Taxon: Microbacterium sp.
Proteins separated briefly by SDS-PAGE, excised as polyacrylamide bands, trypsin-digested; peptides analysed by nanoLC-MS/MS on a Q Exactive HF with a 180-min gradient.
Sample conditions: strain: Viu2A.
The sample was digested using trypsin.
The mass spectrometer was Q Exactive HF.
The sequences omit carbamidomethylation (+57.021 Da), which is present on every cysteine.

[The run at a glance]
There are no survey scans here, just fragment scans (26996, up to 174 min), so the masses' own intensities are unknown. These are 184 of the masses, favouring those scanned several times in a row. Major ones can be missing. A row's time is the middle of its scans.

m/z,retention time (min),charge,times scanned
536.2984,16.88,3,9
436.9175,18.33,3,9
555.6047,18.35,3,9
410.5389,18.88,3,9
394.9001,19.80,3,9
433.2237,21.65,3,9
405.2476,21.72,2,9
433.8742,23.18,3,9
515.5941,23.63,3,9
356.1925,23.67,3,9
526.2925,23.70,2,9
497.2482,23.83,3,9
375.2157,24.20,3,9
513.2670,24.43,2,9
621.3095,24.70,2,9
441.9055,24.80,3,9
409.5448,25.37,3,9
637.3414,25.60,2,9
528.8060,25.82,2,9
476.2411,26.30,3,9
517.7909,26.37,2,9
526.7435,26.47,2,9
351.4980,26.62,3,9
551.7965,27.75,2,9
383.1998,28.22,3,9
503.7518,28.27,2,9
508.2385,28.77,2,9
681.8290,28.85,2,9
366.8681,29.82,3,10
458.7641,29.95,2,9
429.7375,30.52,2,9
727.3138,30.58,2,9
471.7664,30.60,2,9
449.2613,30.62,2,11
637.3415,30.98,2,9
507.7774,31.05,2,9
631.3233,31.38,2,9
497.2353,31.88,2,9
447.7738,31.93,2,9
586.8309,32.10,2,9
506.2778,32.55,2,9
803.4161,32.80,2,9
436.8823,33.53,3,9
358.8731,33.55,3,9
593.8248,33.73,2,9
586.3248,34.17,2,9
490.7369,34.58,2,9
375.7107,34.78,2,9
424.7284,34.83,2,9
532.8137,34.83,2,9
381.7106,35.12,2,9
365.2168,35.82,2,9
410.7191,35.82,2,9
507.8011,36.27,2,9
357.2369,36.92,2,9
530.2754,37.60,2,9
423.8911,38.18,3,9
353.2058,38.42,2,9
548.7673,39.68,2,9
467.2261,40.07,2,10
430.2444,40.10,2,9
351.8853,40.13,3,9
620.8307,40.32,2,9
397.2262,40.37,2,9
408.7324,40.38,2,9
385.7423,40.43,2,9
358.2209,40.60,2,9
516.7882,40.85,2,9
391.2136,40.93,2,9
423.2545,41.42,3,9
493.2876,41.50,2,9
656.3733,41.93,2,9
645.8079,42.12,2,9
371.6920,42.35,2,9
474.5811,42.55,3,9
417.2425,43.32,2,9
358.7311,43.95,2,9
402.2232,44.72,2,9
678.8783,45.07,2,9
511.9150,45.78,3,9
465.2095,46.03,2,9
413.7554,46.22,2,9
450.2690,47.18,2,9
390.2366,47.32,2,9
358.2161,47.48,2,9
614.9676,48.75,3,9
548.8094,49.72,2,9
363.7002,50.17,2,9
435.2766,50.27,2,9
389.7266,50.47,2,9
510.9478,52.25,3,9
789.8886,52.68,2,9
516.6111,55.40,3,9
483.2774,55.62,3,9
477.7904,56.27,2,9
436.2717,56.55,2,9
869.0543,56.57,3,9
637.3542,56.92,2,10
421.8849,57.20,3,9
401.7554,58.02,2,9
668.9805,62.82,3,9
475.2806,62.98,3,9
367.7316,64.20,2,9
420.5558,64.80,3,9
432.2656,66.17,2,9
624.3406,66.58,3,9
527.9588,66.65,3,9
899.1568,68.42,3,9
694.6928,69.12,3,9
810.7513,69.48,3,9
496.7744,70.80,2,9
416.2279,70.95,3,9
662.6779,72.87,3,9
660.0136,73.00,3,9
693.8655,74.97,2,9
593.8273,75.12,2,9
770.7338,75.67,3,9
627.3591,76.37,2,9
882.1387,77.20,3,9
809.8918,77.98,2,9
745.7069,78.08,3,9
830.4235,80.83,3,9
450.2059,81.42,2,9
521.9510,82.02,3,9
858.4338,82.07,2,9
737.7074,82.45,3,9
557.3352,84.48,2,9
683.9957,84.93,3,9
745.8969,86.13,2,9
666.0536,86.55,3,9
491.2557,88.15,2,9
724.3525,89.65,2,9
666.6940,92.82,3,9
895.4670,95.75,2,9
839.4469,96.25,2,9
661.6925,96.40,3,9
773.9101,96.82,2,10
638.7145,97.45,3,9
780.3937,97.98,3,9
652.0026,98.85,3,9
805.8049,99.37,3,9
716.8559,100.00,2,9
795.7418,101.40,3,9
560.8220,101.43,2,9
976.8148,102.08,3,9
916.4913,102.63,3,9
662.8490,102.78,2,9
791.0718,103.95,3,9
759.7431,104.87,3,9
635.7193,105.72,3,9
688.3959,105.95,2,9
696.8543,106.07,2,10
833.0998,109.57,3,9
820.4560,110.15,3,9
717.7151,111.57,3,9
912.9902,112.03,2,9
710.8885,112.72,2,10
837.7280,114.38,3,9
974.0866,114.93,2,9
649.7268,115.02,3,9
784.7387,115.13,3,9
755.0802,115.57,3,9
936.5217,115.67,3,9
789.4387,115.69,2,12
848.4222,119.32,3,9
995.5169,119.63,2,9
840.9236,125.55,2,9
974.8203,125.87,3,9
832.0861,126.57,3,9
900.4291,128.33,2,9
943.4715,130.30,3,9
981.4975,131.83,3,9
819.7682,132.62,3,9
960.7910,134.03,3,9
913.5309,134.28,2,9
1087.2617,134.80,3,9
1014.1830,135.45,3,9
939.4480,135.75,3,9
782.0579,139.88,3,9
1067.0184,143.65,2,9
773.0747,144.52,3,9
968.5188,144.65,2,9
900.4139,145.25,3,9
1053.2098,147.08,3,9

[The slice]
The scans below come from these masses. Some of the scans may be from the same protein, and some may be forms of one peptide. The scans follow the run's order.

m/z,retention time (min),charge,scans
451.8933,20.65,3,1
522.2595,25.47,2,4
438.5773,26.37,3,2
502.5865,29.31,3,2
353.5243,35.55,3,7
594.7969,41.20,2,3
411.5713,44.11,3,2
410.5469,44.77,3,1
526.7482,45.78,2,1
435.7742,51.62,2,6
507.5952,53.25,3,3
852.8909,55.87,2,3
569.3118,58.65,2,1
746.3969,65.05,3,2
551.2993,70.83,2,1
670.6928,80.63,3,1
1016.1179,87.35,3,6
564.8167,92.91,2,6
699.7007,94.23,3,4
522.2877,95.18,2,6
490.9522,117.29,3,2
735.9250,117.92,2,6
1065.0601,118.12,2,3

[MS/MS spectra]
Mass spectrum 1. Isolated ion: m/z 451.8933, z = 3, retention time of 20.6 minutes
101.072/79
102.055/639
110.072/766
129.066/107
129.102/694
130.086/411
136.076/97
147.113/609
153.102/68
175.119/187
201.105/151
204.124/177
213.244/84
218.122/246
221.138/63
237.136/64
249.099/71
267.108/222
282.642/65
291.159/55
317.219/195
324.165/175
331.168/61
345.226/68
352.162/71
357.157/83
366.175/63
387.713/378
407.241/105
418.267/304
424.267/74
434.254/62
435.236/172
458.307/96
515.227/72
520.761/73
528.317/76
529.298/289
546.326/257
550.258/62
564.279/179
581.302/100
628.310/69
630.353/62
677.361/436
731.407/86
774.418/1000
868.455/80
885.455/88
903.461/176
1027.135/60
Fragment ions:
y1 +R 175.12
y3 +AV 345.23
y4 +I 458.31
y6 +GD 630.35
y7 +T 731.41
y8 +H 868.46
b2 +AG 129.07
a2 101.07
immonium H 110.07
immonium Y 136.08
Candidate peptides: {"AGGYHHTGDIAVR": "99%"}
Source protein: AMP-binding protein (F6W70_00250, A0AAD3ZYF5, Microbacterium maritypicum)
Probable co-eluting peptide: KSVHEPMQTGIK, 3+, precursor 452.24. Ions: y1 147.11, y3 317.22, y4 418.27, y5 546.33, b5 581.30, y6 677.36, y7 774.42, y8 903.46

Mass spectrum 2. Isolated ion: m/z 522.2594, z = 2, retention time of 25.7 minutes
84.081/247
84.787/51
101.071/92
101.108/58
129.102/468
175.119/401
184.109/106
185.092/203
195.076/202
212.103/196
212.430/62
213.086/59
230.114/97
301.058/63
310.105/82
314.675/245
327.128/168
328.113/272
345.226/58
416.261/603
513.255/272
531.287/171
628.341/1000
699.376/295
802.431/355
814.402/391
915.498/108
Fragment ions:
y1 +R 175.12
y3 +GL 345.23
y4 +A 416.26
y5 +D 531.29
y6 +P 628.34
y6 2+ 314.68
y7 +A 699.38
y8 +D 814.40
b2 +QT 230.11
b2-H2O 212.10
b2-NH3 213.09
b3-H2O 327.13
b3-NH3 328.11
a1 101.07
p-H2O 2+ 513.26
Candidate peptides: {"QTDAPDAGLR": "99%"}
Source protein: Fe-S cluster assembly protein HesB (NMQ05_11975, A0ACD4B2H7, Microbacterium maritypicum)

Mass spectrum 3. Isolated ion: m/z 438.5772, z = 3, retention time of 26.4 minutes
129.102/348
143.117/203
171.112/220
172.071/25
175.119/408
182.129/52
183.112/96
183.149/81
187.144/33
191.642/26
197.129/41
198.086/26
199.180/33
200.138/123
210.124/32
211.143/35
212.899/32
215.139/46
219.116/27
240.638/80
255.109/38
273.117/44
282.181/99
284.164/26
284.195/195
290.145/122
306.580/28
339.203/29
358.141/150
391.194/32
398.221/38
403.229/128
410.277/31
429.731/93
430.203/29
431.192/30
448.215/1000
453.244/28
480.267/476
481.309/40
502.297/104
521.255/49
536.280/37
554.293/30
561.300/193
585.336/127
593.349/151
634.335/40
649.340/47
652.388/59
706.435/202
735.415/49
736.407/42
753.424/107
Fragment ions:
y1 +R 175.12
y2 +D 290.15
y3 +T 391.19
y4 +G 448.22
y5 +I 561.30
b2 +KA 200.14
b4 +PL 410.28
b5 +A 481.31
b7 +GN 652.39
b8 +T 753.42
y2-NH3 273.12
y4-H2O 430.20
y4-NH3 431.19
b2-H2O 182.13
b2-NH3 183.11
b4-NH3 2+ 197.13
b8-H2O 735.42
b8-NH3 736.41
internal-IG-CO 143.12
internal-IG 171.11
internal-GN 172.07
internal-PL-CO 183.15
internal-TI-CO 187.14
internal-PL 211.14
internal-TI 215.14
internal-APL 282.18
internal-PLAG 339.20
internal-PLAGN 453.24
internal-PLAGNT 554.29
Candidate peptides: {"KAPLAGNTIGTDR": "99%"}
Source protein: Oligoribonuclease (orn, A0ACD4B1E9, Microbacterium maritypicum)

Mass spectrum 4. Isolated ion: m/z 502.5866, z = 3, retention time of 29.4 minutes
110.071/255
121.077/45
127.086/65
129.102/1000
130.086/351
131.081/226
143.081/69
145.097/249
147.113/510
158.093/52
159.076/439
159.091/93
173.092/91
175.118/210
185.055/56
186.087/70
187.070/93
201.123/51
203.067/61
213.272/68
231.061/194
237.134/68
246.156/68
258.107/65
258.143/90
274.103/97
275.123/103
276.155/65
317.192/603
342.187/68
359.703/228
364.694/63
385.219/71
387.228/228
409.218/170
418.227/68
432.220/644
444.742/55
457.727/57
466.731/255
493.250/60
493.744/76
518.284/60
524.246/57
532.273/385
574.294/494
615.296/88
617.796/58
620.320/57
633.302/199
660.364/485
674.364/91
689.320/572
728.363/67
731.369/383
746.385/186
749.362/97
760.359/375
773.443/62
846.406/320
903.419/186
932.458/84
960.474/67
Fragment ions:
y1 +R 175.12
y2 +A 246.16
y3 +A 317.19
y4 +D 432.22
y6 +AA 574.29
y7 +D 689.32
y8 +A 760.36
y10 +SL 960.47
y12 2+ +HH 617.80
b2 +AT 173.09
b4 +VH 409.22
b9 932.46
b9 2+ 466.73
y1-NH3 158.09
b6-H2O 615.30
b7-H2O 2+ 364.69
b9-H2O 2+ 457.73
b10-H2O 2+ 493.25
a2 145.10
internal-AA 143.08
internal-AD-CO 159.08
internal-AD 187.07
internal-TV 201.12
internal-VH 237.13
internal-ADA 258.11
internal-HH 275.12
immonium H 110.07
Candidate peptides: {"ATVHHSLADAADAAR": "99%"}
Source protein: tetrahydrofolate synthase (F6W70_09865, A0AAD3X5H5, Microbacterium maritypicum)

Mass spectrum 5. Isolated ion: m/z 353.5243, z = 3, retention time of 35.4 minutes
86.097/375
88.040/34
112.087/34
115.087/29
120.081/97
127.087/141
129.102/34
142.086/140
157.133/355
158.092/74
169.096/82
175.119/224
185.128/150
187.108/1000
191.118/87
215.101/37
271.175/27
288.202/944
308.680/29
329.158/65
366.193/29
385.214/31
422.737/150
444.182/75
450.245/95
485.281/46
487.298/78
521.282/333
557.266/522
Fragment ions:
y1 +R 175.12
y2 +I 288.20
y5 2+ +RGD 308.68
y6 2+ +D 366.19
y7 2+ +L 422.74
b2 +DV 215.10
y1-NH3 158.09
y2-NH3 271.18
y3-H2O 385.21
a1 88.04
a2 187.11
internal-DRG 329.16
internal-DRGD 444.18
immonium L/I 86.10
immonium R-NH3 112.09
Candidate peptides: {"DVLDRGDIR": "99%"}
Source protein: ferredoxin--NADP(+) reductase (PWF71_13845, A0AAJ5SKX8, Microbacterium maritypicum)

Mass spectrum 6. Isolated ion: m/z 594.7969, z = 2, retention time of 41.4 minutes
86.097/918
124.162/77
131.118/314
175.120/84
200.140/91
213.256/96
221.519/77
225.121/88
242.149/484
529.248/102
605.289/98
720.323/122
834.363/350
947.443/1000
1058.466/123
Fragment ions:
y1 +R 175.12
y5 605.29
y6 +D 720.32
y7 +N 834.36
y8 +L 947.44
b2 +IQ 242.15
y9-NH3 1058.47
y9-H2O 2+ 529.25
b2-NH3 225.12
immonium L/I 86.10
Candidate peptides: {"IQLNDDEVSR": "99%"}
Source protein: Asp-tRNA(Asn)/Glu-tRNA(Gln) amidotransferase subunit GatC (gatC, A0ACD4B1B5, Microbacterium maritypicum)

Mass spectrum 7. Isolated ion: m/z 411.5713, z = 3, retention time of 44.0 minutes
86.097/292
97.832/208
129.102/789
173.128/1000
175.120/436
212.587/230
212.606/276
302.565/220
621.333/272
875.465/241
Fragment ions:
y1 +R 175.12
b2 2+ +KK 129.10
immonium L/I 86.10
Candidate peptides: {"KKAELIDM[Oxidation]LR": "60%"}
Source protein: Rho termination factor-like N-terminal domain-containing protein (MTE01_13410, A0A4Y3QJ43, Microbacterium testaceum), if the peptide is right

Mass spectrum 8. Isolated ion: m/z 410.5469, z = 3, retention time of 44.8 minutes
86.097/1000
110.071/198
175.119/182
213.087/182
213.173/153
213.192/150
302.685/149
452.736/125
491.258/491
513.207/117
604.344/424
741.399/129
Fragment ions:
y1 +R 175.12
y5 491.26
y6 +L 604.34
y7 +H 741.40
y8 2+ +Y 452.74
internal-PD 213.09
internal-PDYH 513.21
immonium L/I 86.10
immonium H 110.07
Candidate peptides: {"LPDYHLSTAGR": "99%"}
Source protein: Histidine phosphatase family protein (MLI01_20630, A0A4Y4B5Z6, Microbacterium maritypicum)

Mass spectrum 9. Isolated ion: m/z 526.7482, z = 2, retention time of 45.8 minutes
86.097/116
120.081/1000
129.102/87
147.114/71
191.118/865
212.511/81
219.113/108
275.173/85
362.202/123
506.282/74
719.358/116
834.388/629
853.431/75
Fragment ions:
y1 +K 147.11
y3 +AG 275.17
y4 +S 362.20
y7 +DLE 719.36
y8 +D 834.39
b2 +AF 219.11
y1-H2O 129.10
a2 191.12
immonium L/I 86.10
immonium F 120.08
Candidate peptides: {"AFDDLESAGK": "99%"}
Source protein: Aldo/keto reductase (MLI01_06410, A0A4Y4B2A8, Microbacterium maritypicum)

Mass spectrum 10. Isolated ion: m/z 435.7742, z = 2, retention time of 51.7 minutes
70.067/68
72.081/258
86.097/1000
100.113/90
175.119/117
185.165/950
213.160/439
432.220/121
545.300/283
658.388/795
Fragment ions:
y1 +R 175.12
y3 +QE 432.22
y4 +I 545.30
y5 +L 658.39
b2 +LV 213.16
a2 185.17
immonium V 72.08
immonium L/I 86.10
Candidate peptides: {"LVLIQER": "99%"}
Source protein: Alpha/beta hydrolase (NMQ05_11985, A0ACD4B3A5, Microbacterium maritypicum)

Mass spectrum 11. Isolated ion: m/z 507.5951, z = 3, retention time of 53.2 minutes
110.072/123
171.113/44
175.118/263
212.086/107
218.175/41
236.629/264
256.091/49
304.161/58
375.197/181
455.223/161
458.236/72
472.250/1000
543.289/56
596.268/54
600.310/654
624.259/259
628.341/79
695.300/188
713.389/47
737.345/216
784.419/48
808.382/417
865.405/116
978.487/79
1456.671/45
Fragment ions:
y1 +R 175.12
y2 +E 304.16
y3 +A 375.20
y4 +P 472.25
y4 2+ 236.63
y5 +A 543.29
y6 +G 600.31
y7 +L 713.39
b5 624.26
b6 +I 737.35
b7 +A 808.38
b9 +LG 978.49
y4-NH3 455.22
a5 596.27
internal-LG 171.11
immonium H 110.07
Candidate peptides: {"LDEHEIALGAPAER": "99%"}
Source protein: ferredoxin--NADP(+) reductase (PWF71_13845, A0AAJ5SKX8, Microbacterium maritypicum)

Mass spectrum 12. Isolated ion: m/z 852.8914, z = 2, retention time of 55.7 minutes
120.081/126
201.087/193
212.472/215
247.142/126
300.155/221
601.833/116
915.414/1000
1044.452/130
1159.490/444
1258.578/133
Fragment ions:
y9 915.41
y10 +E 1044.45
y11 +D 1159.49
b2 +EA 201.09
b3 +V 300.16
internal-VF 247.14
immonium F 120.08
Candidate peptides: {"EAVFVDEPGPSSDEAR": "90%"}
Source protein: Oligoribonuclease (orn, A0ACD4B1E9, Microbacterium maritypicum)

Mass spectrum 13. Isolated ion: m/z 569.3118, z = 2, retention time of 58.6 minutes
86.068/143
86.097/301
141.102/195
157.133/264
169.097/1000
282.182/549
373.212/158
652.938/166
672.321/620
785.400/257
Fragment ions:
y3 +PEK 373.21
y6 +PDS 672.32
y7 +L 785.40
b3 +ALP 282.18
a2 157.13
internal-PA-CO 141.10
internal-PA 169.10
immonium L/I 86.10
Candidate peptides: {"ALPALPDSPEK": "80%", "APLALPDSPEK": "10%"}
The order of two neighbouring residues is in doubt.
Source protein: Fucose isomerase (PWF71_15920, A0AAJ5VAQ9, Microbacterium maritypicum), if the peptide is right

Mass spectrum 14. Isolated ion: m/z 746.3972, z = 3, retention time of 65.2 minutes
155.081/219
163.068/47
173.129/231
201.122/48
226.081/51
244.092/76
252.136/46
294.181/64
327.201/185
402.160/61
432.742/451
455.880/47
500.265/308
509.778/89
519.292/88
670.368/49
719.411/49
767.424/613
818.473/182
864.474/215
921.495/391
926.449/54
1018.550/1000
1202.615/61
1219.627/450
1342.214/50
Fragment ions:
y4 500.27
y6 +AV 670.37
y7 +P 767.42
y8 +P 864.47
y8 2+ 432.74
y9 +G 921.50
y10 +P 1018.55
y10 2+ 509.78
b4 402.16
b9 926.45
b12 +PPV 1219.63
b12-NH3 1202.62
internal-PG 155.08
internal-NE-H2O 226.08
internal-NE 244.09
internal-PPV 294.18
internal-PTK 327.20
internal-PGPPAV 519.29
Candidate peptides: {"SANEPTKPTPPVPGPPAVPMPR": "90%"}
Source protein: DNA repair ATPase (MLI01_19190, A0A4Y4B9R2, Microbacterium maritypicum)

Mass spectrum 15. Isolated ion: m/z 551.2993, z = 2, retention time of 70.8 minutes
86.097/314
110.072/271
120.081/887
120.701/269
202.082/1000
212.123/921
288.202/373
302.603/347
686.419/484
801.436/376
Fragment ions:
y2 +LR 288.20
y6 686.42
y7 +D 801.44
b2 +SN 202.08
immonium L/I 86.10
Candidate peptides: {"SNVDALVDLR": "90%"}
Source protein: Membrane protein (MLI01_08930, A0A4Y4B2P9, Microbacterium maritypicum)

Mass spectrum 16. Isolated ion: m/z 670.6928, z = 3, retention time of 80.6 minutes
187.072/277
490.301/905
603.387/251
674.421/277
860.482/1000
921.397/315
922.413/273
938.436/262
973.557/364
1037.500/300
Fragment ions:
y4 490.30
y5 +I 603.39
y6 +A 674.42
y8 +GE 860.48
y9 +L 973.56
b9 938.44
b10 +V 1037.50
b9-NH3 921.40
internal-EG 187.07
Candidate peptides: {"QEGGPRPSEVLGEAILTTR": "90%"}
Source protein: PhoH-like protein (F6W70_09560, A0A4Y4B337, Microbacterium maritypicum)

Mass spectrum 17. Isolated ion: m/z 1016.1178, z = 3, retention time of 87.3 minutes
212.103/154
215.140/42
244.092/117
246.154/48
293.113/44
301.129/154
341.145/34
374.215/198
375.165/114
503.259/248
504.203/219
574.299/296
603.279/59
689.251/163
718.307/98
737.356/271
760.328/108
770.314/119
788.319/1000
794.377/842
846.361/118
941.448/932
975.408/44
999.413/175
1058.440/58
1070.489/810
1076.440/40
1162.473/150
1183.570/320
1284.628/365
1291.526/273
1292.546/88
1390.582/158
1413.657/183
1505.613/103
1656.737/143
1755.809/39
Fragment ions:
y2 +AR 246.15
y3 +Q 374.22
y4 +E 503.26
y5 +A 574.30
y6 +Y 737.36
y7 +G 794.38
y8 +F 941.45
y9 +E 1070.49
y10 +L 1183.57
y11 +T 1284.63
y12 +E 1413.66
y14 +DQ 1656.74
y15 +V 1755.81
b2 +YH 301.13
b6 689.25
b7 +V 788.32
b9 +PN 999.41
b10 +Y 1162.47
b11 +E 1291.53
b12 +V 1390.58
b13 +D 1505.61
b7-H2O 770.31
a7 760.33
internal-PN 212.10
internal-TL 215.14
internal-DQ 244.09
internal-YE 293.11
internal-PNY 375.17
internal-PNYEV 603.28
internal-PNYEVD 718.31
Candidate peptides: {"YHGTDDVPNYEVDQETLEFGYAEQAR": "99%"}
Source protein: Uncharacterized protein (F6W70_09220, A0A4Y4B7N7, Microbacterium maritypicum)

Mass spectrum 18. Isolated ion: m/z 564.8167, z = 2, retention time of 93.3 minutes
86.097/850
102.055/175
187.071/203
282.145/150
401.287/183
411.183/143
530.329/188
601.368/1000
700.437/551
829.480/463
Fragment ions:
y3 +LLR 401.29
y4 +E 530.33
y5 +A 601.37
y6 +V 700.44
y7 +E 829.48
b2 +EG 187.07
b3-H2O 282.15
b4-H2O 411.18
a1 102.06
immonium L/I 86.10
Candidate peptides: {"EGLEVAELLR": "99%"}
Source protein: F0F1 ATP synthase subunit gamma (NMQ05_10725, A0ACD4B256, Microbacterium maritypicum)

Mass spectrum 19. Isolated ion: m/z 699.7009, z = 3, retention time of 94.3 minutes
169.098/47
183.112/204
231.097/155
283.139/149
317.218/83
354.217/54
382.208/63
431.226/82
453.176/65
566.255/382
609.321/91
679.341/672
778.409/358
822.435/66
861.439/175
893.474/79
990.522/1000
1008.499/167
Fragment ions:
y3 +GLK 317.22
y5 +YE 609.32
y7 +NV 822.44
y8 +A 893.47
y9 +P 990.52
b4 453.18
b5 +L 566.26
b6 +L 679.34
b7 +V 778.41
b9 +TE 1008.50
b8-H2O 861.44
b8-H2O 2+ 431.23
internal-PA 169.10
internal-TE 231.10
internal-PAN 283.14
internal-VPAN 382.21
Candidate peptides: {"HAEDLLVTEVPANVYEGLK": "99%"}
Source protein: ferredoxin--NADP(+) reductase (PWF71_13845, A0AAJ5SKX8, Microbacterium maritypicum)

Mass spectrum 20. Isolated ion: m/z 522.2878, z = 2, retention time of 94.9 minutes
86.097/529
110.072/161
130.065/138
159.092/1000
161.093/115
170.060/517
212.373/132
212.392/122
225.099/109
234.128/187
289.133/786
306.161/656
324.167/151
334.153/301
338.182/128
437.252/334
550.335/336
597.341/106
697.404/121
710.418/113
Fragment ions:
y2 +AA 161.09
y6 597.34
y7 +L 710.42
b2 +WF 334.15
a2 306.16
internal-SH 225.10
internal-VSH 324.17
internal-SHI 338.18
internal-LVSH 437.25
immonium L/I 86.10
immonium H 110.07
immonium W 159.09
Candidate peptides: {"WFLVSHIAA": "90%"}
Source protein: DNA starvation/stationary phase protection protein (NMQ05_09340, A0ACD4B1F5, Microbacterium maritypicum)

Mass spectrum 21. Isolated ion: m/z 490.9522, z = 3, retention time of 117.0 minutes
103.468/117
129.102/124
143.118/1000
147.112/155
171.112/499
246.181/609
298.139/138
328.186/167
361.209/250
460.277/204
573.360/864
Fragment ions:
y1 +K 147.11
y2 +V 246.18
y3 +D 361.21
y4 +V 460.28
y5 +L 573.36
b2 +AV 171.11
y1-H2O 129.10
a2 143.12
internal-LVD 328.19
Candidate peptides: {"AVISDIDAILVDVK": "90%"}
Source protein: DNA starvation/stationary phase protection protein (NMQ05_09340, A0ACD4B1F5, Microbacterium maritypicum)

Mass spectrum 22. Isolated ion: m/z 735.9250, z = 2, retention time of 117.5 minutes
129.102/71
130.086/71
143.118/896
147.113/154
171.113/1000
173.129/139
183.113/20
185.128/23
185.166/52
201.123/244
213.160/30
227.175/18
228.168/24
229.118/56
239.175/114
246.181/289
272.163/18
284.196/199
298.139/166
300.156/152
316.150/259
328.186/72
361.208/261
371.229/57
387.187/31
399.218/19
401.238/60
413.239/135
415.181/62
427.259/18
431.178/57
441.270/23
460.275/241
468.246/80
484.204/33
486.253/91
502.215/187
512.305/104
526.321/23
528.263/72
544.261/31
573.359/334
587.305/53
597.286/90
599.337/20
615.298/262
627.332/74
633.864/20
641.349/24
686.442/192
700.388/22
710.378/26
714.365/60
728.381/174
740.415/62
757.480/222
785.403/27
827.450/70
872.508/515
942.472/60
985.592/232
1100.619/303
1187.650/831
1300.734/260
The same neutral mass as scan 21, in a different charge state and at about the same time. Shared peaks include scan 21's b2, y1, y2, y3, y4 and y5.
Fragment ions:
y1 +K 147.11
y2 +V 246.18
y3 +D 361.21
y4 +V 460.28
y5 +L 573.36
y6 +I 686.44
y7 +A 757.48
y8 +D 872.51
y9 +I 985.59
y10 +D 1100.62
y11 +S 1187.65
y12 +I 1300.73
b2 +AV 171.11
b3 +I 284.20
b4 +S 371.23
b5 +D 486.25
b6 +I 599.34
b7 +D 714.37
b8 +A 785.40
y1-H2O 129.10
y1-NH3 130.09
y2-H2O 228.17
b5-H2O 468.25
a2 143.12
internal-IS-CO 173.13
internal-IS-H2O 183.11
internal-AI 185.13
internal-VI-CO 185.17
internal-IS 201.12
internal-VI 213.16
internal-IL 227.18
internal-DI 229.12
internal-ISD-H2O 298.14
internal-IDA 300.16
internal-ISD 316.15
internal-LVD 328.19
internal-IDAI 413.24
internal-DIDA 415.18
internal-SDID 431.18
internal-ILVD 441.27
Candidate peptides: {"AVISDIDAILVDVK": "99%"}
Source protein: DNA starvation/stationary phase protection protein (NMQ05_09340, A0ACD4B1F5, Microbacterium maritypicum)

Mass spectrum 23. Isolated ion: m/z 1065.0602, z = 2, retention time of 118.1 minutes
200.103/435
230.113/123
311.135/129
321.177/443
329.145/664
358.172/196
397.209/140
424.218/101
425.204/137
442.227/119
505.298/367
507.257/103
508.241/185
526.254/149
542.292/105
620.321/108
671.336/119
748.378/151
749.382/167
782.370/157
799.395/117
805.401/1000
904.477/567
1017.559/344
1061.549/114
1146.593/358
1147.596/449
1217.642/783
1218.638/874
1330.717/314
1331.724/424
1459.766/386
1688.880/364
Fragment ions:
y3 +SSK 321.18
y5 +AL 505.30
y6 +D 620.32
y8 +GA 748.38
y9 +G 805.40
y10 +V 904.48
y11 +I 1017.56
y12 +E 1146.59
y13 +A 1217.64
y14 +I 1330.72
b2 +QA 200.10
b3 +E 329.15
b4 +I 442.23
b6 +TQ 671.34
b7 +Q 799.40
b3-H2O 311.14
b4-H2O 424.22
b4-NH3 425.20
b5-NH3 526.25
b7-NH3 782.37
internal-TQ 230.11
internal-TQQ 358.17
y12 isotope 1147.60
y13 isotope 1218.64
y14 isotope 1331.72
Candidate peptides: {"QAEITQQIAEIVGGADALSSK": "99%"}
Source protein: F0F1 ATP synthase subunit gamma (NMQ05_10725, A0ACD4B256, Microbacterium maritypicum)

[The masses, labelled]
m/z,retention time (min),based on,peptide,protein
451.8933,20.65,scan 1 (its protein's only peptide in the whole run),AGGYHHTGDIAVR,AMP-binding protein (A0AAD3ZYF5) (rests on one peptide)
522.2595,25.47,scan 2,QTDAPDAGLR,Fe-S cluster assembly protein HesB (A0ACD4B2H7)
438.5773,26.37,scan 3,KAPLAGNTIGTDR,orn
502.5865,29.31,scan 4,ATVHHSLADAADAAR,tetrahydrofolate synthase (A0AAD3X5H5)
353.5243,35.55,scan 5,DVLDRGDIR,ferredoxin--NADP(+) reductase (A0AAJ5SKX8)
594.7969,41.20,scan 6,IQLNDDEVSR,gatC
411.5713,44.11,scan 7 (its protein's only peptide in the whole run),KKAELIDM[Oxidation]LR (uncertain),"Rho termination factor-like N-terminal domain-containing protein (A0A4Y3QJ43), if the peptide is right (rests on one peptide)"
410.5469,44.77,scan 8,LPDYHLSTAGR,Histidine phosphatase family protein (A0A4Y4B5Z6)
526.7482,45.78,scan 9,AFDDLESAGK,Aldo/keto reductase (A0A4Y4B2A8)
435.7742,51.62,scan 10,LVLIQER,Alpha/beta hydrolase (A0ACD4B3A5)
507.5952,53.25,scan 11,LDEHEIALGAPAER,ferredoxin--NADP(+) reductase (A0AAJ5SKX8)
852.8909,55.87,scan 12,EAVFVDEPGPSSDEAR,orn
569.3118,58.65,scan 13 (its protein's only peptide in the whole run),ALPALPDSPEK (uncertain),"Fucose isomerase (A0AAJ5VAQ9), if the peptide is right (rests on one peptide)"
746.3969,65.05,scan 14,SANEPTKPTPPVPGPPAVPMPR,DNA repair ATPase (A0A4Y4B9R2)
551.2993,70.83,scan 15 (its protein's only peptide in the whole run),SNVDALVDLR,Membrane protein (A0A4Y4B2P9) (rests on one peptide)
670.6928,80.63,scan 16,QEGGPRPSEVLGEAILTTR,PhoH-like protein (A0A4Y4B337)
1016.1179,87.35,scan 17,YHGTDDVPNYEVDQETLEFGYAEQAR,Uncharacterized protein (A0A4Y4B7N7)
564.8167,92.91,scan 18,EGLEVAELLR,F0F1 ATP synthase subunit gamma (A0ACD4B256)
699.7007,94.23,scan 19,HAEDLLVTEVPANVYEGLK,ferredoxin--NADP(+) reductase (A0AAJ5SKX8)
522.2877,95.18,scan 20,WFLVSHIAA,DNA starvation/stationary phase protection protein (A0ACD4B1F5)
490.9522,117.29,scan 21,AVISDIDAILVDVK,DNA starvation/stationary phase protection protein (A0ACD4B1F5)
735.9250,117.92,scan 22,AVISDIDAILVDVK,DNA starvation/stationary phase protection protein (A0ACD4B1F5)
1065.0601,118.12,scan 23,QAEITQQIAEIVGGADALSSK,F0F1 ATP synthase subunit gamma (A0ACD4B256)

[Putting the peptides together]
- Scans 3 and 12: 2 peptides of Oligoribonuclease (orn, A0ACD4B1E9, Microbacterium maritypicum). These scans cover residues 103-115 and 179-194 of its 208 residues.
- Scans 5, 11 and 19: 3 peptides of ferredoxin--NADP(+) reductase (PWF71_13845, A0AAJ5SKX8, Microbacterium maritypicum). These scans cover residues 66-74, 165-183 and 426-439 of its 457 residues.
- Scans 18 and 23: 2 peptides of F0F1 ATP synthase subunit gamma (NMQ05_10725, A0ACD4B256, Microbacterium maritypicum). These scans cover residues 99-108 and 278-298 of its 298 residues.
- Scans 20, 21 and 22: 2 peptides of DNA starvation/stationary phase protection protein (NMQ05_09340, A0ACD4B1F5, Microbacterium maritypicum). These scans cover residues 111-124 and 153-161 of its 161 residues.